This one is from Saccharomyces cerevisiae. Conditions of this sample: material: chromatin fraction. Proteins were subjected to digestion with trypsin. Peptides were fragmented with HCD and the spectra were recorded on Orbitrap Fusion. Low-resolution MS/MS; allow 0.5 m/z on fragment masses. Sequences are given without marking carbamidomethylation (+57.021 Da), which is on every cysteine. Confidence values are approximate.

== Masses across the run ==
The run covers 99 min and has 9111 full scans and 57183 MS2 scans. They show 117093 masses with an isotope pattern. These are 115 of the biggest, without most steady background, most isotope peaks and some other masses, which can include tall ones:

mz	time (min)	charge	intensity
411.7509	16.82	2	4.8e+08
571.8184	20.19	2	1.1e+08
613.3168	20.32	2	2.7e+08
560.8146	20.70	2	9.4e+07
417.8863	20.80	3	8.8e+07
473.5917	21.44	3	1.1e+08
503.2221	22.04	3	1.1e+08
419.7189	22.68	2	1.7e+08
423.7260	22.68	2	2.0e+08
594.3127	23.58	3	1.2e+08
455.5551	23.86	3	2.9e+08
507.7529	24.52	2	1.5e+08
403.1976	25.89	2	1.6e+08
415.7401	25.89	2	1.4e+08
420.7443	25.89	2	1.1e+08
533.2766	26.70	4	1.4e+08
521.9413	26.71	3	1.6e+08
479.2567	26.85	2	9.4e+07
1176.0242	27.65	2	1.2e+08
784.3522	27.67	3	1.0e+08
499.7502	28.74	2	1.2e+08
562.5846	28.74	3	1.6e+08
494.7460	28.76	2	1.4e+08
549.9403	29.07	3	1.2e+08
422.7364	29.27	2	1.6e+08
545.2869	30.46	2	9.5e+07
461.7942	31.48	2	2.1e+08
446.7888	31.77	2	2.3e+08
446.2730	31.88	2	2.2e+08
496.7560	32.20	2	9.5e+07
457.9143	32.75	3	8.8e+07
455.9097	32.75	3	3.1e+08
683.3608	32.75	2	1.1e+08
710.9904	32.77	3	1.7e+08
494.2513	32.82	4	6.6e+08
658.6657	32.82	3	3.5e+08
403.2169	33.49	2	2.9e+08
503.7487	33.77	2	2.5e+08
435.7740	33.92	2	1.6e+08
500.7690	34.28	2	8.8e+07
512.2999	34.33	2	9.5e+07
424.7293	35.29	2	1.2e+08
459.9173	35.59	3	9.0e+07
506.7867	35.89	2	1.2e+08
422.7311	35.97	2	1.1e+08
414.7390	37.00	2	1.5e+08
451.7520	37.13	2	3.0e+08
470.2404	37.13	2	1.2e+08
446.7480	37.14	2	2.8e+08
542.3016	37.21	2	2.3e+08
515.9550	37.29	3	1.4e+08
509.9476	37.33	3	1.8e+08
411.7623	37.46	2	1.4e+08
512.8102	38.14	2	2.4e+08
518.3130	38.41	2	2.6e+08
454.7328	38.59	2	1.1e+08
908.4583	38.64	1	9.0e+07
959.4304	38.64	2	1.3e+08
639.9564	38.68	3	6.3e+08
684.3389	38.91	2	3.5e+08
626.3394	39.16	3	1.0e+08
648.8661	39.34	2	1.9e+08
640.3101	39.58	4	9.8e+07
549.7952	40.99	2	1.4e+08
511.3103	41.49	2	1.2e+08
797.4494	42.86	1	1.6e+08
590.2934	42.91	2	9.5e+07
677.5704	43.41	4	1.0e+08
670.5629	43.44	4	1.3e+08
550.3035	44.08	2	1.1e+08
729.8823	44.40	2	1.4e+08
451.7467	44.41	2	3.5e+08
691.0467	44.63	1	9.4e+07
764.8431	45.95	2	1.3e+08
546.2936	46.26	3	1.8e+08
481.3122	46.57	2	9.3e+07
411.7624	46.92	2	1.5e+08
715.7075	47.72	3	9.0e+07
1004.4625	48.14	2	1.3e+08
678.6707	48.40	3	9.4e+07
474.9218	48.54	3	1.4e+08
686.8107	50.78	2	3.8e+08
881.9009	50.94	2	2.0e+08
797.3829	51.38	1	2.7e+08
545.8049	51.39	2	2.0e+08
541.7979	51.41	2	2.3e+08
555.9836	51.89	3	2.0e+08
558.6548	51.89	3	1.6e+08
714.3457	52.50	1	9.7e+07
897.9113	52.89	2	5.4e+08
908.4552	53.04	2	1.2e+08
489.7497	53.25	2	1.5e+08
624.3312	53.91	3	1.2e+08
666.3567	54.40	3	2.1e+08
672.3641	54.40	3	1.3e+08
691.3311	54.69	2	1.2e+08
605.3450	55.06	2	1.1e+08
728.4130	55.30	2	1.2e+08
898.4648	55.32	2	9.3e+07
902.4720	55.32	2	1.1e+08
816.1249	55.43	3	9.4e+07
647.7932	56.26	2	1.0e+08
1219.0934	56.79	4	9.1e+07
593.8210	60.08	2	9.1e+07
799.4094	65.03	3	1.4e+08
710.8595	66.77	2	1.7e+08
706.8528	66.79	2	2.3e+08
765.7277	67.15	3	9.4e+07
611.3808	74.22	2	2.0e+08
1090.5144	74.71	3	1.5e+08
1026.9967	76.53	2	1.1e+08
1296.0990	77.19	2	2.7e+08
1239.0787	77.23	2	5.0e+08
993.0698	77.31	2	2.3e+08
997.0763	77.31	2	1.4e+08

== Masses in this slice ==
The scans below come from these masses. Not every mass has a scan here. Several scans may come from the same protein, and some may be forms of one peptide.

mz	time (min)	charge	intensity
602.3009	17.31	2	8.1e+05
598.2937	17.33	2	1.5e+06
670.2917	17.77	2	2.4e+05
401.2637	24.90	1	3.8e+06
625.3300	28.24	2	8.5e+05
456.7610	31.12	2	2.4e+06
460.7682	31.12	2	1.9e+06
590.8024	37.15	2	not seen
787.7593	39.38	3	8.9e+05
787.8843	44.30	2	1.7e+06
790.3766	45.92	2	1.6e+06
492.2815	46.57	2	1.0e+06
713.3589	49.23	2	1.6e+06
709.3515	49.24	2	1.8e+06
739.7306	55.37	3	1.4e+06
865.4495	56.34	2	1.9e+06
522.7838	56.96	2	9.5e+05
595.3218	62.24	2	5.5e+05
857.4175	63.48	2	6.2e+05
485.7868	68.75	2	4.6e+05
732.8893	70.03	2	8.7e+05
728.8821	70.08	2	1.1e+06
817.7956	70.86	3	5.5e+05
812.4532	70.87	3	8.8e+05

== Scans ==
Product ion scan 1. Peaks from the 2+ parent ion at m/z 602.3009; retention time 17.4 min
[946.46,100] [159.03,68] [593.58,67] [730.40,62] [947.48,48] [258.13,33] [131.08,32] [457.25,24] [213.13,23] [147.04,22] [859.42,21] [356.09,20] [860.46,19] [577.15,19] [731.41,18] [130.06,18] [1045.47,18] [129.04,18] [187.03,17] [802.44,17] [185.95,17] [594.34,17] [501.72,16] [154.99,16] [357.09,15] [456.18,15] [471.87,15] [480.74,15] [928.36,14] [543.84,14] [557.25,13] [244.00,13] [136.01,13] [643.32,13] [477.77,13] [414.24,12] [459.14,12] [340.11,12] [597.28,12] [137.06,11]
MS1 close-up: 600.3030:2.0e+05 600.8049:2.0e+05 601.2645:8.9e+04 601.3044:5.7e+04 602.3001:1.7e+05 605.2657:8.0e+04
Assignment: SAVSESSVTNSK[+8.0142] (near certain, 99%)
Source protein: Nucleolar protein NET1 (NET1, P47035)
Annotation:
[946.46,100] [y9] [159.03,68] [b2] [593.58,67] [prec-H2O 2+] [730.40,62] [y7] [947.48,48] [y9 13C] [258.13,33] [b3] [131.08,32] [a2] [457.25,24] [y4] [213.13,23] [none] [147.04,22] [none] [859.42,21] [y8] [356.09,20] [y3] [860.46,19] [none] [577.15,19] [none] [731.41,18] [y7 13C] [130.06,18] [none] [1045.47,18] [y10] [129.04,18] [none] [187.03,17] [none] [802.44,17] [none] [185.95,17] [none] [594.34,17] [none] [501.72,16] [none] [154.99,16] [y1] [357.09,15] [none] [456.18,15] [b5-H2O] [471.87,15] [none] [480.74,15] [none] [928.36,14] [none] [543.84,14] [none] [557.25,13] [none] [244.00,13] [none] [136.01,13] [none] [643.32,13] [y6] [477.77,13] [none] [414.24,12] [none] [459.14,12] [none] [340.11,12] [none] [597.28,12] [none] [137.06,11] [none]

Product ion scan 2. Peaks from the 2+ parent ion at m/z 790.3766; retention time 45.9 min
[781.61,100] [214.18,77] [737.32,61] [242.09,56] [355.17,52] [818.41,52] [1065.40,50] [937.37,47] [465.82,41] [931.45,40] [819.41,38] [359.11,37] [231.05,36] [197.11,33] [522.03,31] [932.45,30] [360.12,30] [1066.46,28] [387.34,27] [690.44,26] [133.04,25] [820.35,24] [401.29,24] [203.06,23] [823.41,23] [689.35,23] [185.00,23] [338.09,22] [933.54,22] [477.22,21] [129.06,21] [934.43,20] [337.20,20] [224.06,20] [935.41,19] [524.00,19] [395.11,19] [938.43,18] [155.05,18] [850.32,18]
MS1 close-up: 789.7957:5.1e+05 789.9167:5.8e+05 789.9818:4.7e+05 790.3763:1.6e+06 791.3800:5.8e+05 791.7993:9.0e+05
Assignment: QLLCGASIGTMDADK (very likely, 90%)
Source protein: Inosine-5'-monophosphate dehydrogenase 2 (IMD2, P38697)
Annotation:
[781.61,100] [prec-H2O 2+] [214.18,77] [a2] [737.32,61] [y7] [242.09,56] [b2] [355.17,52] [b3] [818.41,52] [none] [1065.40,50] [y11] [937.37,47] [y9] [465.82,41] [none] [931.45,40] [none] [819.41,38] [none] [359.11,37] [none] [231.05,36] [none] [197.11,33] [none] [522.03,31] [none] [932.45,30] [none] [360.12,30] [none] [1066.46,28] [y11 13C] [387.34,27] [none] [690.44,26] [none] [133.04,25] [none] [820.35,24] [none] [401.29,24] [none] [203.06,23] [none] [823.41,23] [none] [689.35,23] [none] [185.00,23] [none] [338.09,22] [b3-NH3] [933.54,22] [none] [477.22,21] [none] [129.06,21] [y1-H2O] [934.43,20] [none] [337.20,20] [b3-H2O] [224.06,20] [b2-H2O] [935.41,19] [none] [524.00,19] [none] [395.11,19] [none] [938.43,18] [y9 13C] [155.05,18] [none] [850.32,18] [y8]

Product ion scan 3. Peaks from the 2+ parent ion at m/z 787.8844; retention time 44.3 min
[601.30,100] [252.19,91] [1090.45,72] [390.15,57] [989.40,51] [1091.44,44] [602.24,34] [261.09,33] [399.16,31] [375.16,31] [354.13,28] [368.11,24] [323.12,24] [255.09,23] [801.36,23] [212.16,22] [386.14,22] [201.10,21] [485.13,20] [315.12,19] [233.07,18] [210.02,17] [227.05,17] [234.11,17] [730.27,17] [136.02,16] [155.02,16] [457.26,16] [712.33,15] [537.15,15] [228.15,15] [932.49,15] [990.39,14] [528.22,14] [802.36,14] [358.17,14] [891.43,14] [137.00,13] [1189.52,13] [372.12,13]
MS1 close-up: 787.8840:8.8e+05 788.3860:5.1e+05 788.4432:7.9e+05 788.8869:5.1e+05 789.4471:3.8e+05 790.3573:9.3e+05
Assignment: GGISAVTGMAEPEYGK[+8.0142] (near certain, 99%)
Source protein: Ceramide-binding protein SVF1 (SVF1, Q05515)
Annotation:
[601.30,100] [y5] [252.19,91] [none] [1090.45,72] [y10] [390.15,57] [none] [989.40,51] [y9] [1091.44,44] [y10 13C] [602.24,34] [y5 13C] [261.09,33] [none] [399.16,31] [none] [375.16,31] [y3] [354.13,28] [none] [368.11,24] [b5-H2O] [323.12,24] [none] [255.09,23] [none] [801.36,23] [y7] [212.16,22] [y2] [386.14,22] [b5] [201.10,21] [none] [485.13,20] [b6] [315.12,19] [b4] [233.07,18] [none] [210.02,17] [b3-H2O] [227.05,17] [none] [234.11,17] [none] [730.27,17] [y6] [136.02,16] [imm. Y] [155.02,16] [y1] [457.26,16] [a6] [712.33,15] [y6-H2O] [537.15,15] [none] [228.15,15] [none] [932.49,15] [y8] [990.39,14] [y9 13C] [528.22,14] [none] [802.36,14] [y7 13C] [358.17,14] [a5 or y3-NH3] [891.43,14] [none] [137.00,13] [none] [1189.52,13] [y11] [372.12,13] [none]

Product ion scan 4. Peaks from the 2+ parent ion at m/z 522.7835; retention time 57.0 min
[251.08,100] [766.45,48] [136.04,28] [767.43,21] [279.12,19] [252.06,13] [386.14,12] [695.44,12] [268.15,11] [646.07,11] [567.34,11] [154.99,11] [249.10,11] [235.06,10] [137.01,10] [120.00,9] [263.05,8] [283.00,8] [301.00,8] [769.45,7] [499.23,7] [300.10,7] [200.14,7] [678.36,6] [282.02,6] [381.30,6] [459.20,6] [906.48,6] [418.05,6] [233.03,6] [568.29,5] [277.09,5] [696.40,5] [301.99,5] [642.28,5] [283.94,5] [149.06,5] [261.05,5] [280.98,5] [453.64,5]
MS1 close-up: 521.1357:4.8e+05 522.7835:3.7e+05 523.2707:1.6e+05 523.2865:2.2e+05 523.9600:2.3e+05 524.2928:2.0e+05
Assignment: DYAQWILK[+8.0142] (near certain, 99%)
Source protein: Ubiquitin thioesterase OTU1 (OTU1, P43558)
Annotation:
[251.08,100] [a2] [766.45,48] [y6] [136.04,28] [imm. Y] [767.43,21] [y6 13C] [279.12,19] [b2] [252.06,13] [none] [386.14,12] [none] [695.44,12] [y5] [268.15,11] [y2] [646.07,11] [none] [567.34,11] [y4] [154.99,11] [y1] [249.10,11] [none] [235.06,10] [none] [137.01,10] [none] [120.00,9] [none] [263.05,8] [none] [283.00,8] [none] [301.00,8] [none] [769.45,7] [none] [499.23,7] [none] [300.10,7] [none] [200.14,7] [none] [678.36,6] [y5-NH3] [282.02,6] [none] [381.30,6] [y3] [459.20,6] [none] [906.48,6] [none] [418.05,6] [none] [233.03,6] [none] [568.29,5] [y4 13C] [277.09,5] [none] [696.40,5] [y5 13C] [301.99,5] [none] [642.28,5] [none] [283.94,5] [none] [149.06,5] [none] [261.05,5] [b2-H2O] [280.98,5] [none] [453.64,5] [none]

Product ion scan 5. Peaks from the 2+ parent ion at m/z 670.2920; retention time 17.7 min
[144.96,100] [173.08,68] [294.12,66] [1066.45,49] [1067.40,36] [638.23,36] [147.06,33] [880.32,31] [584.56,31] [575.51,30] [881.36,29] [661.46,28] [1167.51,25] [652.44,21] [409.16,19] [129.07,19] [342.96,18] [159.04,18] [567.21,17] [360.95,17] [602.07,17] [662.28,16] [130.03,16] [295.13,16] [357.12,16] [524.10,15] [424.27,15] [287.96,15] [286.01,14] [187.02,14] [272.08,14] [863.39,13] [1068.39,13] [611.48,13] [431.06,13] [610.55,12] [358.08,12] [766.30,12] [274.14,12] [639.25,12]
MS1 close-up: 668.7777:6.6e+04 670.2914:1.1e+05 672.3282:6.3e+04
Assignment: TATGENQNDDFK (near certain, 99%)
Source protein: Protein EFR3 (EFR3, Q03653)
Annotation:
[144.96,100] [a2] [173.08,68] [b2] [294.12,66] [y2] [1066.45,49] [y9] [1067.40,36] [y9 13C] [638.23,36] [y5] [147.06,33] [y1] [880.32,31] [y7] [584.56,31] [y10 2+] [575.51,30] [none] [881.36,29] [none] [661.46,28] [prec-H2O 2+] [1167.51,25] [y10] [652.44,21] [none] [409.16,19] [y3] [129.07,19] [y1-H2O] [342.96,18] [none] [159.04,18] [none] [567.21,17] [none] [360.95,17] [none] [602.07,17] [none] [662.28,16] [none] [130.03,16] [none] [295.13,16] [none] [357.12,16] [none] [524.10,15] [y4] [424.27,15] [none] [287.96,15] [none] [286.01,14] [none] [187.02,14] [none] [272.08,14] [none] [863.39,13] [y7-NH3] [1068.39,13] [none] [611.48,13] [none] [431.06,13] [none] [610.55,12] [none] [358.08,12] [none] [766.30,12] [y6] [274.14,12] [b3] [639.25,12] [y5 13C]

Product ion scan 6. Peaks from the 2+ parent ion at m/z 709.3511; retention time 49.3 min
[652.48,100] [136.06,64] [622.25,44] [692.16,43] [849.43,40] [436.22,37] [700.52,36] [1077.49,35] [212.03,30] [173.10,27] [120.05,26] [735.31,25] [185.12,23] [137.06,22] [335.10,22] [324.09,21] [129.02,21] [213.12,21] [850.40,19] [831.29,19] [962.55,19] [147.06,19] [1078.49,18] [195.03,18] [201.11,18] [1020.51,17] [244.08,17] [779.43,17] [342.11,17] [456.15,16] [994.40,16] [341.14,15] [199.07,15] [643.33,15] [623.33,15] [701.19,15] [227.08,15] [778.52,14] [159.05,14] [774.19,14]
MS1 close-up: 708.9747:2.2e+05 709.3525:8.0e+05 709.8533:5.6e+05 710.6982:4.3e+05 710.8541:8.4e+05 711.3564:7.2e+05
Assignment: NPEDLNIWTSTK (near certain, 99%)
Source protein: Ceramide-binding protein SVF1 (SVF1, Q05515)
Annotation:
[652.48,100] [y11 2+] [136.06,64] [none] [622.25,44] [y5] [692.16,43] [none] [849.43,40] [y7] [436.22,37] [y4] [700.52,36] [prec-H2O 2+] [1077.49,35] [y9] [212.03,30] [b2] [173.10,27] [none] [120.05,26] [none] [735.31,25] [y6] [185.12,23] [none] [137.06,22] [none] [335.10,22] [y3] [324.09,21] [b3-NH3] [129.02,21] [y1-H2O] [213.12,21] [none] [850.40,19] [y7 13C] [831.29,19] [none] [962.55,19] [y8] [147.06,19] [y1] [1078.49,18] [y9 13C] [195.03,18] [b2-NH3] [201.11,18] [none] [1020.51,17] [none] [244.08,17] [none] [779.43,17] [none] [342.11,17] [none] [456.15,16] [b4] [994.40,16] [none] [341.14,15] [b3] [199.07,15] [none] [643.33,15] [none] [623.33,15] [y5 13C] [701.19,15] [none] [227.08,15] [none] [778.52,14] [none] [159.05,14] [imm. W] [774.19,14] [none]

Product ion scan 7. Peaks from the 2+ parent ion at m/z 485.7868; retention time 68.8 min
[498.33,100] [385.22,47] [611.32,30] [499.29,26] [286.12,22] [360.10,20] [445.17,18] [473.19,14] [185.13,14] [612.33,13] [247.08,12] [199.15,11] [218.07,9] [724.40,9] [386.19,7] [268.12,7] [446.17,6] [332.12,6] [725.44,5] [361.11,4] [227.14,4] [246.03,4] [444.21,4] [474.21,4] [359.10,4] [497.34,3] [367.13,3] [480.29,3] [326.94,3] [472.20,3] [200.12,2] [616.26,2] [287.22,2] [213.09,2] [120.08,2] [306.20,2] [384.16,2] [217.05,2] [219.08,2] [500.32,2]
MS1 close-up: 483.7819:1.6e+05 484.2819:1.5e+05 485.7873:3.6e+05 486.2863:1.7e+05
Assignment: QLQQLNVK (likely, 65%) or another sequence or form (long shot, 35%)
Source protein: SWR1-complex protein 4 (SWC4, P53201), if the peptide is right
Annotation:
[498.33,100] [b4] [385.22,47] [none] [611.32,30] [b5] [499.29,26] [b4 13C] [286.12,22] [none] [360.10,20] [y3] [445.17,18] [none] [473.19,14] [y4] [185.13,14] [none] [612.33,13] [b5 13C] [247.08,12] [none] [199.15,11] [none] [218.07,9] [none] [724.40,9] [none] [386.19,7] [none] [268.12,7] [none] [446.17,6] [none] [332.12,6] [none] [725.44,5] [none] [361.11,4] [y3 13C] [227.14,4] [none] [246.03,4] [y2] [444.21,4] [none] [474.21,4] [y4 13C] [359.10,4] [none] [497.34,3] [none] [367.13,3] [none] [480.29,3] [b4-H2O] [326.94,3] [none] [472.20,3] [none] [200.12,2] [none] [616.26,2] [none] [287.22,2] [none] [213.09,2] [none] [120.08,2] [none] [306.20,2] [none] [384.16,2] [none] [217.05,2] [none] [219.08,2] [none] [500.32,2] [none]

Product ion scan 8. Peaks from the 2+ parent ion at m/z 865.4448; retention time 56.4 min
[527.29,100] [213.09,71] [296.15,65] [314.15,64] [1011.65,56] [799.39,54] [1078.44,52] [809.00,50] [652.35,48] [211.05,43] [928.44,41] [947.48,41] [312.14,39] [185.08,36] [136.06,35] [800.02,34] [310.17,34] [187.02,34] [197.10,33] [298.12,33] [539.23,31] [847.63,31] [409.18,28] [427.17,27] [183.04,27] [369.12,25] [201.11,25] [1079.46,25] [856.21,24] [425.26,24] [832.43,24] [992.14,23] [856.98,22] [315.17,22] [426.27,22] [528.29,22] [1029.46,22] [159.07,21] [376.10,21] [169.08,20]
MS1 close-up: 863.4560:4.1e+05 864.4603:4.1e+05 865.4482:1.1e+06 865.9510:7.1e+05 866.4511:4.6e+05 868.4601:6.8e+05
Assignment: IPVTQLMDMSSPPSVK (near certain, 99%)
Source protein: Nucleolar protein NET1 (NET1, P47035)
Annotation:
[527.29,100] [y5] [213.09,71] [none] [296.15,65] [none] [314.15,64] [none] [1011.65,56] [none] [799.39,54] [none] [1078.44,52] [y10] [809.00,50] [y15 2+] [652.35,48] [b6] [211.05,43] [b2] [928.44,41] [none] [947.48,41] [y9] [312.14,39] [none] [185.08,36] [none] [136.06,35] [none] [800.02,34] [none] [310.17,34] [b3] [187.02,34] [none] [197.10,33] [none] [298.12,33] [none] [539.23,31] [b5] [847.63,31] [none] [409.18,28] [none] [427.17,27] [none] [183.04,27] [a2] [369.12,25] [none] [201.11,25] [none] [1079.46,25] [y10 13C] [856.21,24] [prec-H2O 2+] [425.26,24] [none] [832.43,24] [y8] [992.14,23] [none] [856.98,22] [none] [315.17,22] [none] [426.27,22] [none] [528.29,22] [y5 13C] [1029.46,22] [b9] [159.07,21] [none] [376.10,21] [none] [169.08,20] [none]

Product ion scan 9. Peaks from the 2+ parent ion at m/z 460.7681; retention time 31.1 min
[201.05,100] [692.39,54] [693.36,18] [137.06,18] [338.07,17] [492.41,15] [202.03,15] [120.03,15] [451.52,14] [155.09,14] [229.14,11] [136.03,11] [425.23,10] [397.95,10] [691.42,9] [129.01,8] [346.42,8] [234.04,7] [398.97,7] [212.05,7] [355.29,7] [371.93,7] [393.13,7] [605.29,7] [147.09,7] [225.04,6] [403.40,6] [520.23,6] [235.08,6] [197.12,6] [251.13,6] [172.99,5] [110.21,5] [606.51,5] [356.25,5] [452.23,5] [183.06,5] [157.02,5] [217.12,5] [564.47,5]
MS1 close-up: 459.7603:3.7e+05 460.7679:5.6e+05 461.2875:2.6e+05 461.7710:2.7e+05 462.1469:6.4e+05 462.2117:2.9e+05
Assignment: DISLHSLK[+8.0142] (near certain, 99%)
Source protein: Nucleolar protein NET1 (NET1, P47035)
Annotation:
[201.05,100] [a2] [692.39,54] [y6] [693.36,18] [y6 13C] [137.06,18] [y1-H2O] [338.07,17] [none] [492.41,15] [y4] [202.03,15] [none] [120.03,15] [none] [451.52,14] [prec-H2O 2+] [155.09,14] [y1] [229.14,11] [b2] [136.03,11] [none] [425.23,10] [none] [397.95,10] [none] [691.42,9] [none] [129.01,8] [none] [346.42,8] [none] [234.04,7] [none] [398.97,7] [none] [212.05,7] [none] [355.29,7] [y3] [371.93,7] [none] [393.13,7] [none] [605.29,7] [y5] [147.09,7] [none] [225.04,6] [none] [403.40,6] [y7 2+] [520.23,6] [none] [235.08,6] [none] [197.12,6] [none] [251.13,6] [y2-NH3] [172.99,5] [none] [110.21,5] [imm. H] [606.51,5] [none] [356.25,5] [none] [452.23,5] [none] [183.06,5] [none] [157.02,5] [none] [217.12,5] [none] [564.47,5] [none]

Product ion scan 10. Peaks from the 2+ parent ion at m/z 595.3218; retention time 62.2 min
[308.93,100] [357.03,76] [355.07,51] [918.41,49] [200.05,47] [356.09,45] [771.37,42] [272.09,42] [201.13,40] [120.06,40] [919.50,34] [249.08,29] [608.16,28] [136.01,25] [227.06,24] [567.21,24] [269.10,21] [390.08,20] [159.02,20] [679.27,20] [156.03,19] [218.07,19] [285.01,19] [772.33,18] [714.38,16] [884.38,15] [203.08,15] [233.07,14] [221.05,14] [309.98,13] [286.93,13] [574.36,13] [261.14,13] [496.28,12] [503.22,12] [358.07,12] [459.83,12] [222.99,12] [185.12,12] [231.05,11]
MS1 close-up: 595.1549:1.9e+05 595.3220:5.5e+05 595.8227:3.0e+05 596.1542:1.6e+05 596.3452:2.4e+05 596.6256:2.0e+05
Assignment: TGIFGFAQVIH (near certain, 99%)
Source protein: Ceramide-binding protein SVF1 (SVF1, Q05515)
Annotation:
[308.93,100] [none] [357.03,76] [none] [355.07,51] [none] [918.41,49] [y8] [200.05,47] [none] [356.09,45] [none] [771.37,42] [y7] [272.09,42] [b3] [201.13,40] [none] [120.06,40] [imm. F] [919.50,34] [y8 13C] [249.08,29] [none] [608.16,28] [none] [136.01,25] [none] [227.06,24] [none] [567.21,24] [y5] [269.10,21] [y2] [390.08,20] [none] [159.02,20] [b2] [679.27,20] [none] [156.03,19] [y1] [218.07,19] [none] [285.01,19] [none] [772.33,18] [y7 13C] [714.38,16] [y6] [884.38,15] [none] [203.08,15] [none] [233.07,14] [none] [221.05,14] [none] [309.98,13] [none] [286.93,13] [none] [574.36,13] [none] [261.14,13] [none] [496.28,12] [y4] [503.22,12] [none] [358.07,12] [none] [459.83,12] [y8 2+] [222.99,12] [none] [185.12,12] [none] [231.05,11] [none]

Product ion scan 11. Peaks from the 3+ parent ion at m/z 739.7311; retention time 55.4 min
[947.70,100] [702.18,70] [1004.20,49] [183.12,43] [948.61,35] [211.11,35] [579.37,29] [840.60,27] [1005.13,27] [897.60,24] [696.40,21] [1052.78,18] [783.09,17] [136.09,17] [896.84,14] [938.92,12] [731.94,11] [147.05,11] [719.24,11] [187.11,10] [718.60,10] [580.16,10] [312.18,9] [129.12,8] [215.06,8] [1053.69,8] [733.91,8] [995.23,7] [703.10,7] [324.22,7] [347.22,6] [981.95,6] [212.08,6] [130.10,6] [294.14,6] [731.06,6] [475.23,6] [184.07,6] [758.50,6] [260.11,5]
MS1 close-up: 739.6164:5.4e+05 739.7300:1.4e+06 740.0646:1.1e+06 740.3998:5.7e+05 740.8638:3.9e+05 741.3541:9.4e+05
Assignment: LPITLDEYDERNVALQSLK (near certain, 99%)
Source protein: Probable pseudouridine-5'-phosphatase YKL033W-A (YKL033W-A, Q86ZR7)
Annotation:
[947.70,100] [y16 2+] [702.18,70] [y18 3+] [1004.20,49] [y17 2+] [183.12,43] [a2] [948.61,35] [none] [211.11,35] [b2] [579.37,29] [y10 2+] [840.60,27] [y14 2+] [1005.13,27] [none] [897.60,24] [none] [696.40,21] [none] [1052.78,18] [y18 2+] [783.09,17] [y13 2+] [136.09,17] [imm. Y] [896.84,14] [y15 2+] [938.92,12] [y16-NH3 2+ or y16-H2O 2+] [731.94,11] [none] [147.05,11] [y1] [719.24,11] [none] [187.11,10] [none] [718.60,10] [y12 2+] [580.16,10] [none] [312.18,9] [none] [129.12,8] [y1-H2O] [215.06,8] [none] [1053.69,8] [none] [733.91,8] [prec-H2O 3+] [995.23,7] [y17-H2O 2+] [703.10,7] [none] [324.22,7] [b3] [347.22,6] [y3] [981.95,6] [none] [212.08,6] [none] [130.10,6] [none] [294.14,6] [none] [731.06,6] [none] [475.23,6] [y4] [184.07,6] [none] [758.50,6] [y7] [260.11,5] [y2]

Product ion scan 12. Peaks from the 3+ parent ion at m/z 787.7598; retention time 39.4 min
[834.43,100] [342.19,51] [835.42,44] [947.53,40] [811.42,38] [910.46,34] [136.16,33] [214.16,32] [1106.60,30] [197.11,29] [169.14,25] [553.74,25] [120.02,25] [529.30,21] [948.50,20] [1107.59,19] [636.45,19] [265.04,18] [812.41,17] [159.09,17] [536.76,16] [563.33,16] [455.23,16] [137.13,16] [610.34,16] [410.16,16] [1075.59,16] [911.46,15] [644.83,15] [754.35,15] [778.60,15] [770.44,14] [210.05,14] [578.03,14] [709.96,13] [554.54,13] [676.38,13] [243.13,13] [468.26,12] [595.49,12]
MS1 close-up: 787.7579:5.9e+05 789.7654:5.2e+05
Assignment: VETK[+8.0142]PATQASSFPVVGGSPSVATK[+8.0142] (very likely, 90%)
Source protein: Nucleolar protein NET1 (NET1, P47035)
Annotation:
[834.43,100] [none] [342.19,51] [none] [835.42,44] [none] [947.53,40] [none] [811.42,38] [y9] [910.46,34] [y10] [136.16,33] [none] [214.16,32] [none] [1106.60,30] [y12] [197.11,29] [none] [169.14,25] [none] [553.74,25] [y12 2+] [120.02,25] [imm. F] [529.30,21] [none] [948.50,20] [none] [1107.59,19] [y12 13C] [636.45,19] [none] [265.04,18] [none] [812.41,17] [y9 13C] [159.09,17] [none] [536.76,16] [none] [563.33,16] [b5] [455.23,16] [none] [137.13,16] [none] [610.34,16] [y6] [410.16,16] [none] [1075.59,16] [none] [911.46,15] [y10 13C] [644.83,15] [none] [754.35,15] [y8] [778.60,15] [none] [770.44,14] [none] [210.05,14] [none] [578.03,14] [none] [709.96,13] [none] [554.54,13] [none] [676.38,13] [none] [243.13,13] [none] [468.26,12] [b9 2+] [595.49,12] [none]

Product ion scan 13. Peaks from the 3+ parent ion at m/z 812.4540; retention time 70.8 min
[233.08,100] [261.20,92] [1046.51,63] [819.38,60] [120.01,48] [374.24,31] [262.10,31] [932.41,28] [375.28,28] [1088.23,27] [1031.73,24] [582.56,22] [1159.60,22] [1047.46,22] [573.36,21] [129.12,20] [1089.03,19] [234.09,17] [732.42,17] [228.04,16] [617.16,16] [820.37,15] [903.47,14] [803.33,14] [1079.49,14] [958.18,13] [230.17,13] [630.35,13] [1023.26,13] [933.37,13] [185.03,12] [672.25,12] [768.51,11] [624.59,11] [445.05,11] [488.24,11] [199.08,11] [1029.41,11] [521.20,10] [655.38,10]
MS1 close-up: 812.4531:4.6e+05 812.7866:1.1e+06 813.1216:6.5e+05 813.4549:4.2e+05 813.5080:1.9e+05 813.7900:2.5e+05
Assignment: FLLFTKPTNTLLNLSDEIIDK (near certain, 99%)
Source protein: Nucleolar protein NET1 (NET1, P47035)
Annotation:
[233.08,100] [a2] [261.20,92] [b2] [1046.51,63] [y9] [819.38,60] [y7] [120.01,48] [imm. F] [374.24,31] [b3] [262.10,31] [y2] [932.41,28] [y8] [375.28,28] [none] [1088.23,27] [y19 2+] [1031.73,24] [y18 2+] [582.56,22] [b10 2+] [1159.60,22] [y10] [1047.46,22] [y9 13C] [573.36,21] [b10-H2O 2+] [129.12,20] [y1-H2O] [1089.03,19] [none] [234.09,17] [none] [732.42,17] [y6 or b6-H2O] [228.04,16] [none] [617.16,16] [none] [820.37,15] [y7 13C] [903.47,14] [none] [803.33,14] [none] [1079.49,14] [none] [958.18,13] [y17 2+] [230.17,13] [none] [630.35,13] [b11-NH3 2+ or b11-H2O 2+] [1023.26,13] [none] [933.37,13] [y8 13C] [185.03,12] [none] [672.25,12] [none] [768.51,11] [none] [624.59,11] [none] [445.05,11] [none] [488.24,11] [y4] [199.08,11] [none] [1029.41,11] [y9-NH3] [521.20,10] [b4] [655.38,10] [none]

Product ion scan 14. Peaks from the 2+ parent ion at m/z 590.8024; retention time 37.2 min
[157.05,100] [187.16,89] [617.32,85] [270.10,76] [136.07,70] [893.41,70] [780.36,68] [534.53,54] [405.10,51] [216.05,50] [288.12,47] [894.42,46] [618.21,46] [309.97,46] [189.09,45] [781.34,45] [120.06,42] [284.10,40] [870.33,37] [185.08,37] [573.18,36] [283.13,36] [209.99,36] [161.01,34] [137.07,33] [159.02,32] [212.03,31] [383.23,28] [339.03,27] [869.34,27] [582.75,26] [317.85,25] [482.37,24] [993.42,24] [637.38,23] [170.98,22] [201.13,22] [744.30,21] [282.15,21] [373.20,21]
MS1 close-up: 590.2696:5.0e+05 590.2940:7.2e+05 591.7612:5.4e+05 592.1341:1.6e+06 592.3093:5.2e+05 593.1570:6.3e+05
Assignment: TSVLYPDSYK[+8.0142] (near certain, 99%)
Source protein: Alpha-mannosidase (AMS1, P22855)
Annotation:
[157.05,100] [none] [187.16,89] [none] [617.32,85] [y5] [270.10,76] [b3-H2O] [136.07,70] [imm. Y] [893.41,70] [y7] [780.36,68] [y6] [534.53,54] [none] [405.10,51] [y3] [216.05,50] [none] [288.12,47] [b3] [894.42,46] [y7 13C] [618.21,46] [y5 13C] [309.97,46] [none] [189.09,45] [b2] [781.34,45] [none] [120.06,42] [none] [284.10,40] [none] [870.33,37] [none] [185.08,37] [none] [573.18,36] [none] [283.13,36] [none] [209.99,36] [none] [161.01,34] [a2] [137.07,33] [none] [159.02,32] [none] [212.03,31] [none] [383.23,28] [b4-H2O] [339.03,27] [none] [869.34,27] [none] [582.75,26] [prec-NH3 2+] [317.85,25] [none] [482.37,24] [none] [993.42,24] [none] [637.38,23] [none] [170.98,22] [b2-H2O] [201.13,22] [none] [744.30,21] [none] [282.15,21] [none] [373.20,21] [a4]

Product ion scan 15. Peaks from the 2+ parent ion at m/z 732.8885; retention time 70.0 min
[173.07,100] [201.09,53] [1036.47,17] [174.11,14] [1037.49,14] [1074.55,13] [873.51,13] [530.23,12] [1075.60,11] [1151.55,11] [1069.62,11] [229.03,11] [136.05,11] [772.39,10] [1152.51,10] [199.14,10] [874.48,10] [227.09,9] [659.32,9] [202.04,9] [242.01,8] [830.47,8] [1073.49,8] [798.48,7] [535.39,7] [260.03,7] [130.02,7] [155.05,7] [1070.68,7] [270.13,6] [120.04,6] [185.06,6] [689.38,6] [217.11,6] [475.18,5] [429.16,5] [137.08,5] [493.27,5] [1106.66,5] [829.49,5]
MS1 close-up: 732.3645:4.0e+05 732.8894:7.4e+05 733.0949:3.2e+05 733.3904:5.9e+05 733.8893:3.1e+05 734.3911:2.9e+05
Assignment: TVLDYTIEFLDK[+8.0142] (near certain, 99%)
Source protein: Probable ATP-dependent kinase TDA10 (TDA10, P42938)
Annotation:
[173.07,100] [a2] [201.09,53] [b2] [1036.47,17] [y8] [174.11,14] [none] [1037.49,14] [y8 13C] [1074.55,13] [none] [873.51,13] [y7] [530.23,12] [y4] [1075.60,11] [none] [1151.55,11] [y9] [1069.62,11] [none] [229.03,11] [none] [136.05,11] [imm. Y] [772.39,10] [y6] [1152.51,10] [y9 13C] [199.14,10] [none] [874.48,10] [none] [227.09,9] [none] [659.32,9] [y5] [202.04,9] [none] [242.01,8] [none] [830.47,8] [none] [1073.49,8] [none] [798.48,7] [none] [535.39,7] [none] [260.03,7] [none] [130.02,7] [none] [155.05,7] [y1] [1070.68,7] [none] [270.13,6] [y2] [120.04,6] [imm. F] [185.06,6] [none] [689.38,6] [none] [217.11,6] [none] [475.18,5] [none] [429.16,5] [b4] [137.08,5] [none] [493.27,5] [none] [1106.66,5] [none] [829.49,5] [none]

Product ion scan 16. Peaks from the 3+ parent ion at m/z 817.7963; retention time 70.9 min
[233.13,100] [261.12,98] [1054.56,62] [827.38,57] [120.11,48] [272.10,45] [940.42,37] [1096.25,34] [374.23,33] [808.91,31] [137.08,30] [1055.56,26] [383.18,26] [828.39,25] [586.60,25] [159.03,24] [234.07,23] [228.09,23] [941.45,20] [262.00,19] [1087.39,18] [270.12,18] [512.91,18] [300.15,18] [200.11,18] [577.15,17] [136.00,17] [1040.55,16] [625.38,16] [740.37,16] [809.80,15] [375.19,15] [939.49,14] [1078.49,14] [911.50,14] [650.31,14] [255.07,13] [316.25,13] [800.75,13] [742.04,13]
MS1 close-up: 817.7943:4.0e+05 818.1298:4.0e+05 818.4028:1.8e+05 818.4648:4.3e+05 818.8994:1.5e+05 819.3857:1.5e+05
Against scan 13, this peptide measures about 16.03 Da heavier. The peaks in common include that scan's b2 and b3. Shifted by that mass, divided by the ion's charge: scan 13's y19 2+ to 1096.25.
Assignment: FLLFTK[+8.0142]PTNTLLNLSDEIIDK[+8.0142] (near certain, 99%)
Source protein: Nucleolar protein NET1 (NET1, P47035)
Annotation:
[233.13,100] [a2] [261.12,98] [b2] [1054.56,62] [y9] [827.38,57] [y7] [120.11,48] [imm. F] [272.10,45] [none] [940.42,37] [y8] [1096.25,34] [y19 2+] [374.23,33] [b3] [808.91,31] [none] [137.08,30] [y1-H2O] [1055.56,26] [y9 13C] [383.18,26] [y3] [828.39,25] [y7 13C] [586.60,25] [b10 2+] [159.03,24] [none] [234.07,23] [none] [228.09,23] [none] [941.45,20] [y8 13C] [262.00,19] [none] [1087.39,18] [none] [270.12,18] [y2] [512.91,18] [none] [300.15,18] [none] [200.11,18] [none] [577.15,17] [none] [136.00,17] [none] [1040.55,16] [none] [625.38,16] [y5] [740.37,16] [y6] [809.80,15] [none] [375.19,15] [none] [939.49,14] [b8-NH3] [1078.49,14] [none] [911.50,14] [none] [650.31,14] [none] [255.07,13] [none] [316.25,13] [none] [800.75,13] [none] [742.04,13] [none]

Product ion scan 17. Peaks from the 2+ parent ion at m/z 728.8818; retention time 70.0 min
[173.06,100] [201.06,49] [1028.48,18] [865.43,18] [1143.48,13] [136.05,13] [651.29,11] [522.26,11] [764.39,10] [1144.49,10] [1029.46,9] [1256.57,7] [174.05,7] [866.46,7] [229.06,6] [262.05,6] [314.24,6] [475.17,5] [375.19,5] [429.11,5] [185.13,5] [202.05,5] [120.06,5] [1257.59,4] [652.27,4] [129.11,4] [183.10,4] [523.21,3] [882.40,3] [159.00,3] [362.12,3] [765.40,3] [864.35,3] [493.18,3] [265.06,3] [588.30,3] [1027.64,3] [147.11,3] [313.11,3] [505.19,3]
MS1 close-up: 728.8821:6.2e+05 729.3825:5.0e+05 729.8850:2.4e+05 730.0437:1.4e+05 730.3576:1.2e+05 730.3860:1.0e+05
Against scan 15, this peptide measures about 8.01 Da lighter. Shared peaks include that scan's b2 and b4. Shifted by that mass: that scan's y1 to 147.11, y2 to 262.05, y4 to 522.26, y5 to 651.29, y6 to 764.39.
Assignment: TVLDYTIEFLDK (near certain, 99%)
Source protein: Probable ATP-dependent kinase TDA10 (TDA10, P42938)
Annotation:
[173.06,100] [a2] [201.06,49] [b2] [1028.48,18] [y8] [865.43,18] [y7] [1143.48,13] [y9] [136.05,13] [imm. Y] [651.29,11] [y5] [522.26,11] [y4] [764.39,10] [y6] [1144.49,10] [y9 13C] [1029.46,9] [y8 13C] [1256.57,7] [y10] [174.05,7] [none] [866.46,7] [y7 13C] [229.06,6] [none] [262.05,6] [y2] [314.24,6] [b3] [475.17,5] [none] [375.19,5] [y3] [429.11,5] [b4] [185.13,5] [none] [202.05,5] [none] [120.06,5] [imm. F] [1257.59,4] [y10 13C] [652.27,4] [y5 13C] [129.11,4] [y1-H2O] [183.10,4] [b2-H2O] [523.21,3] [y4 13C] [882.40,3] [none] [159.00,3] [none] [362.12,3] [none] [765.40,3] [y6 13C] [864.35,3] [none] [493.18,3] [none] [265.06,3] [none] [588.30,3] [none] [1027.64,3] [none] [147.11,3] [y1] [313.11,3] [none] [505.19,3] [y4-NH3]

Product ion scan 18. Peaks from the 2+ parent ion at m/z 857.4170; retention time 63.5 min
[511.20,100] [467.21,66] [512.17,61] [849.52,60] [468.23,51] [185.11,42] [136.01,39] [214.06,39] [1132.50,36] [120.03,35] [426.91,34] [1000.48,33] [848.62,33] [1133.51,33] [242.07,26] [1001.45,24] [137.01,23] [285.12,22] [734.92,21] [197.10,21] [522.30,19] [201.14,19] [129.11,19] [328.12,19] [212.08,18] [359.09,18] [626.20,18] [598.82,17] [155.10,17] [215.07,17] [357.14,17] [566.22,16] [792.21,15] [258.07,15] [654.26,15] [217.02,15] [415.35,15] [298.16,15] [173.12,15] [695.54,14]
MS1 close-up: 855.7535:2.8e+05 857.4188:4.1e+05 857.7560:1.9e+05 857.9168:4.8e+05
Assignment: QLGNAVMNLFDPNDR[+10.0083] (toss-up, 60%) or another sequence or form (toss-up, 40%)
Source protein: Alpha-mannosidase (AMS1, P22855), if the peptide is right
Annotation:
[511.20,100] [y4] [467.21,66] [b5-NH3] [512.17,61] [none] [849.52,60] [none] [468.23,51] [none] [185.11,42] [y1] [136.01,39] [none] [214.06,39] [a2] [1132.50,36] [none] [120.03,35] [imm. F] [426.91,34] [none] [1000.48,33] [y8] [848.62,33] [prec-H2O 2+] [1133.51,33] [none] [242.07,26] [b2] [1001.45,24] [y8 13C] [137.01,23] [none] [285.12,22] [none] [734.92,21] [none] [197.10,21] [none] [522.30,19] [none] [201.14,19] [none] [129.11,19] [none] [328.12,19] [none] [212.08,18] [none] [359.09,18] [none] [626.20,18] [y5] [598.82,17] [none] [155.10,17] [none] [215.07,17] [none] [357.14,17] [none] [566.22,16] [b6-NH3 or y9 2+] [792.21,15] [none] [258.07,15] [none] [654.26,15] [none] [217.02,15] [none] [415.35,15] [none] [298.16,15] [none] [173.12,15] [none] [695.54,14] [none]

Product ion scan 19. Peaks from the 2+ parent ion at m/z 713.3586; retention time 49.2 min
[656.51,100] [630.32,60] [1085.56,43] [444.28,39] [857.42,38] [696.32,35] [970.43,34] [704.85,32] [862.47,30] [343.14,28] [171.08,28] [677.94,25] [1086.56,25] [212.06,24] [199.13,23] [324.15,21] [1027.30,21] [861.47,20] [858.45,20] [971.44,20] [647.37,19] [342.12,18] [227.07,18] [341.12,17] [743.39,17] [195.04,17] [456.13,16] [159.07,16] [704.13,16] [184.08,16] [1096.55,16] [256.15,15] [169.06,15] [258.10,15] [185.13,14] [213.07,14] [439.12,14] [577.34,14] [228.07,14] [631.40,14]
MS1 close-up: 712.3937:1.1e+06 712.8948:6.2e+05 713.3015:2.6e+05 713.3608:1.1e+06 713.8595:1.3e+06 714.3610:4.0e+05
Compared with scan 6, the neutral mass is about 8.02 Da heavier. Recurring here: that scan's b2, b3 and b4. Moved by the same mass: scan 6's y3 to 343.14, y4 to 444.28, y5 to 630.32, y6 to 743.39, y7 to 857.42.
Assignment: NPEDLNIWTSTK[+8.0142] (near certain, 99%)
Source protein: Ceramide-binding protein SVF1 (SVF1, Q05515)
Annotation:
[656.51,100] [y11 2+] [630.32,60] [y5] [1085.56,43] [y9] [444.28,39] [y4] [857.42,38] [y7] [696.32,35] [none] [970.43,34] [y8] [704.85,32] [none] [862.47,30] [none] [343.14,28] [y3] [171.08,28] [none] [677.94,25] [none] [1086.56,25] [y9 13C] [212.06,24] [b2] [199.13,23] [none] [324.15,21] [b3-NH3] [1027.30,21] [none] [861.47,20] [none] [858.45,20] [y7 13C] [971.44,20] [y8 13C] [647.37,19] [none] [342.12,18] [none] [227.07,18] [none] [341.12,17] [b3] [743.39,17] [y6] [195.04,17] [b2-NH3] [456.13,16] [b4] [159.07,16] [imm. W] [704.13,16] [prec-H2O 2+] [184.08,16] [a2] [1096.55,16] [none] [256.15,15] [y2] [169.06,15] [none] [258.10,15] [none] [185.13,14] [none] [213.07,14] [none] [439.12,14] [b4-NH3] [577.34,14] [none] [228.07,14] [none] [631.40,14] [y5 13C]

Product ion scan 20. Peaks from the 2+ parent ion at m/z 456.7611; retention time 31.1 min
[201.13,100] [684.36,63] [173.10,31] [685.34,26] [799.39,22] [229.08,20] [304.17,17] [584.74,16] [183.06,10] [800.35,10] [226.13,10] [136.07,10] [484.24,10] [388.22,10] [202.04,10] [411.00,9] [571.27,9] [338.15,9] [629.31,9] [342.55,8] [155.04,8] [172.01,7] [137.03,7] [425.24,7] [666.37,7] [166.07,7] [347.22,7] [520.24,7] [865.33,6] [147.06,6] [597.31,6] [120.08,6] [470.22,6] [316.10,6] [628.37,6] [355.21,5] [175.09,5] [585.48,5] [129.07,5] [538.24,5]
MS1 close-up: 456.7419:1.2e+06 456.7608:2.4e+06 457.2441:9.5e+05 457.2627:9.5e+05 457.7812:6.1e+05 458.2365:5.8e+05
Relative to scan 9, this peptide measures about 8.01 Da lighter. Shared peaks include scan 9's b2. Shifted by that mass: scan 9's y1 to 147.06, y3 to 347.22, y4 to 484.24, y5 to 597.31, y6 to 684.36.
Assignment: DISLHSLK (near certain, 98%)
Source protein: Nucleolar protein NET1 (NET1, P47035)
Annotation:
[201.13,100] [a2] [684.36,63] [y6] [173.10,31] [none] [685.34,26] [y6 13C] [799.39,22] [none] [229.08,20] [b2] [304.17,17] [none] [584.74,16] [none] [183.06,10] [none] [800.35,10] [none] [226.13,10] [none] [136.07,10] [none] [484.24,10] [y4] [388.22,10] [none] [202.04,10] [none] [411.00,9] [b4-H2O] [571.27,9] [none] [338.15,9] [none] [629.31,9] [none] [342.55,8] [y6 2+] [155.04,8] [none] [172.01,7] [none] [137.03,7] [none] [425.24,7] [none] [666.37,7] [y6-H2O] [166.07,7] [none] [347.22,7] [y3] [520.24,7] [none] [865.33,6] [none] [147.06,6] [y1] [597.31,6] [y5] [120.08,6] [none] [470.22,6] [none] [316.10,6] [b3] [628.37,6] [none] [355.21,5] [none] [175.09,5] [none] [585.48,5] [none] [129.07,5] [y1-H2O] [538.24,5] [a5]

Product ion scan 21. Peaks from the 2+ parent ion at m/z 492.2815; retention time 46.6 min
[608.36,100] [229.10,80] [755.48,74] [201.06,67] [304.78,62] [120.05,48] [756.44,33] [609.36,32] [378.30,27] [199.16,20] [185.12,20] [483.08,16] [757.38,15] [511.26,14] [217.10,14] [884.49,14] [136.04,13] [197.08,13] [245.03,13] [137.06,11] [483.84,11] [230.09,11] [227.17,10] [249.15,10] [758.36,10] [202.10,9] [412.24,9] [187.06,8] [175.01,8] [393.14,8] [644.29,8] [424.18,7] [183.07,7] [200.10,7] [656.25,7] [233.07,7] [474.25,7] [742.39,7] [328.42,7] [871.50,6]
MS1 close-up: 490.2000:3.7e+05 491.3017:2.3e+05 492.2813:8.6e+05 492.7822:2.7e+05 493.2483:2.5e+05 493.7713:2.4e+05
Assignment: VEFPVNIR[+10.0083] (near certain, 99%)
Source protein: Alpha-mannosidase (AMS1, P22855)
Annotation:
[608.36,100] [y5] [229.10,80] [b2] [755.48,74] [y6] [201.06,67] [a2] [304.78,62] [y5 2+] [120.05,48] [imm. F] [756.44,33] [y6 13C] [609.36,32] [y5 13C] [378.30,27] [y6 2+] [199.16,20] [none] [185.12,20] [y1] [483.08,16] [prec-H2O 2+] [757.38,15] [none] [511.26,14] [y4] [217.10,14] [none] [884.49,14] [y7] [136.04,13] [none] [197.08,13] [none] [245.03,13] [none] [137.06,11] [none] [483.84,11] [none] [230.09,11] [none] [227.17,10] [none] [249.15,10] [none] [758.36,10] [none] [202.10,9] [none] [412.24,9] [y3] [187.06,8] [none] [175.01,8] [none] [393.14,8] [none] [644.29,8] [none] [424.18,7] [none] [183.07,7] [none] [200.10,7] [none] [656.25,7] [none] [233.07,7] [none] [474.25,7] [none] [742.39,7] [none] [328.42,7] [none] [871.50,6] [none]

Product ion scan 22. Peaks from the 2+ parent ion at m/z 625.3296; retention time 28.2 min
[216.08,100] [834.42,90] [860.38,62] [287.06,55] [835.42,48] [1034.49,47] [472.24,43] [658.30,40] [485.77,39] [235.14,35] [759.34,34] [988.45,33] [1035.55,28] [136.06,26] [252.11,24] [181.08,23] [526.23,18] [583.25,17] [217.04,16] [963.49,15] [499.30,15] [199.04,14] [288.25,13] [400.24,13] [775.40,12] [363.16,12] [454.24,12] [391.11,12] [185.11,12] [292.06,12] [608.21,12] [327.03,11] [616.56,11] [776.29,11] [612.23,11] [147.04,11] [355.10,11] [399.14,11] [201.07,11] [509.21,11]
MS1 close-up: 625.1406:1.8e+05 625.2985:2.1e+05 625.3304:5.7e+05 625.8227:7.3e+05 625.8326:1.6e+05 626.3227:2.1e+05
Assignment: SQAEPSGIVEPK[+8.0142] (likely, 75%) or another sequence or form (long shot, 25%)
Source protein: Nucleolar protein NET1 (NET1, P47035), if the peptide is right
Annotation:
[216.08,100] [b2] [834.42,90] [y8] [860.38,62] [none] [287.06,55] [b3] [835.42,48] [y8 13C] [1034.49,47] [y10] [472.24,43] [none] [658.30,40] [none] [485.77,39] [none] [235.14,35] [y2-NH3] [759.34,34] [none] [988.45,33] [none] [1035.55,28] [y10 13C] [136.06,26] [none] [252.11,24] [y2] [181.08,23] [none] [526.23,18] [none] [583.25,17] [b6-NH3] [217.04,16] [none] [963.49,15] [y9] [499.30,15] [none] [199.04,14] [b2-NH3] [288.25,13] [none] [400.24,13] [none] [775.40,12] [none] [363.16,12] [y3-H2O] [454.24,12] [none] [391.11,12] [none] [185.11,12] [none] [292.06,12] [none] [608.21,12] [none] [327.03,11] [none] [616.56,11] [prec-H2O 2+] [776.29,11] [none] [612.23,11] [none] [147.04,11] [none] [355.10,11] [none] [399.14,11] [b4-NH3] [201.07,11] [none] [509.21,11] [none]

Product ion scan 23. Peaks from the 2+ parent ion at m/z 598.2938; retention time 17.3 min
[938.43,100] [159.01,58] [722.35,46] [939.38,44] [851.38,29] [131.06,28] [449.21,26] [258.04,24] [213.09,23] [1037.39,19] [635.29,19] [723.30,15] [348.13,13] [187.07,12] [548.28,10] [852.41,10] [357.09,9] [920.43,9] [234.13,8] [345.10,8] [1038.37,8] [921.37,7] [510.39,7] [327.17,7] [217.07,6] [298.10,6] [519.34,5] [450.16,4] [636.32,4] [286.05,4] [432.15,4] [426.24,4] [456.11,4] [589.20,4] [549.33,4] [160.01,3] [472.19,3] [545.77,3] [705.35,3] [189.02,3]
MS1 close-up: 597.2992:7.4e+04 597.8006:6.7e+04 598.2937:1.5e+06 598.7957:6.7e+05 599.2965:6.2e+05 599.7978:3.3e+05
Relative to scan 1, this peptide measures about 8.01 Da lighter. Shared peaks include scan 1's b2 and b3. Shifted by that mass: that scan's y3 to 348.13, y4 to 449.21, y6 to 635.29, y7 to 722.35, y8 to 851.38.
Assignment: SAVSESSVTNSK (near certain, 99%)
Source protein: Nucleolar protein NET1 (NET1, P47035)
Annotation:
[938.43,100] [y9] [159.01,58] [b2] [722.35,46] [y7] [939.38,44] [y9 13C] [851.38,29] [y8] [131.06,28] [a2] [449.21,26] [y4] [258.04,24] [b3] [213.09,23] [none] [1037.39,19] [y10] [635.29,19] [y6] [723.30,15] [y7 13C] [348.13,13] [y3] [187.07,12] [none] [548.28,10] [y5] [852.41,10] [y8 13C] [357.09,9] [none] [920.43,9] [y9-H2O] [234.13,8] [y2] [345.10,8] [b4] [1038.37,8] [y10 13C] [921.37,7] [none] [510.39,7] [y10-H2O 2+] [327.17,7] [b4-H2O] [217.07,6] [y2-NH3] [298.10,6] [none] [519.34,5] [y10 2+] [450.16,4] [y4 13C] [636.32,4] [y6 13C] [286.05,4] [none] [432.15,4] [y4-NH3] [426.24,4] [y8 2+] [456.11,4] [b5-H2O] [589.20,4] [prec-H2O 2+] [549.33,4] [y5 13C] [160.01,3] [none] [472.19,3] [none] [545.77,3] [y11-H2O 2+] [705.35,3] [y7-NH3] [189.02,3] [none]

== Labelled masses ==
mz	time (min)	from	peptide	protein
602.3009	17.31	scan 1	SAVSESSVTNSK[+8.0142]	NET1
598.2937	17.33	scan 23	SAVSESSVTNSK	NET1
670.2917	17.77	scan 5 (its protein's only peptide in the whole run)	TATGENQNDDFK	EFR3 (rests on one peptide)
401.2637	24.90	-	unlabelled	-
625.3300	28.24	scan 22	SQAEPSGIVEPK[+8.0142] (uncertain)	NET1, if the peptide is right
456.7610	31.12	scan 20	DISLHSLK	NET1
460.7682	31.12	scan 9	DISLHSLK[+8.0142]	NET1
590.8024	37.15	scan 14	TSVLYPDSYK[+8.0142]	AMS1
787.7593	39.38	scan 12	VETK[+8.0142]PATQASSFPVVGGSPSVATK[+8.0142]	NET1
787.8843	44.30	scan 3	GGISAVTGMAEPEYGK[+8.0142]	SVF1
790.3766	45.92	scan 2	QLLCGASIGTMDADK	IMD2
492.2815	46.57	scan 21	VEFPVNIR[+10.0083]	AMS1
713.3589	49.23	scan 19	NPEDLNIWTSTK[+8.0142]	SVF1
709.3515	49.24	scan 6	NPEDLNIWTSTK	SVF1
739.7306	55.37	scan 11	LPITLDEYDERNVALQSLK	YKL033W-A
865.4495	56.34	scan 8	IPVTQLMDMSSPPSVK	NET1
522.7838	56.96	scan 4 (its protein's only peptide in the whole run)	DYAQWILK[+8.0142]	OTU1 (rests on one peptide)
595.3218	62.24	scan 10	TGIFGFAQVIH	SVF1
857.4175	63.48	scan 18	QLGNAVMNLFDPNDR[+10.0083] (uncertain)	AMS1, if the peptide is right
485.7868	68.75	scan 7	QLQQLNVK (uncertain)	SWC4, if the peptide is right
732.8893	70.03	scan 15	TVLDYTIEFLDK[+8.0142]	TDA10
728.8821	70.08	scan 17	TVLDYTIEFLDK	TDA10
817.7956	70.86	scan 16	FLLFTK[+8.0142]PTNTLLNLSDEIIDK[+8.0142]	NET1
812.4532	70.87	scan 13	FLLFTKPTNTLLNLSDEIIDK	NET1

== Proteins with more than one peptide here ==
- Scans 1, 8, 9, 12, 13, 16, 20 and 23: 5 peptides of Nucleolar protein NET1 (NET1, P47035). These scans cover residues 74-94, 742-749, 779-790, 813-836 and 1046-1061 of its 1189 residues. Scan 22 may belong here too.
- Scans 3, 6, 10 and 19: 3 peptides of Ceramide-binding protein SVF1 (SVF1, Q05515). These scans cover residues 7-22, 68-78 and 99-110 of its 481 residues.
- Scans 14 and 21: 2 peptides of Alpha-mannosidase (AMS1, P22855). These scans cover residues 598-607 and 845-852 of its 1083 residues. Scan 18 may belong here too.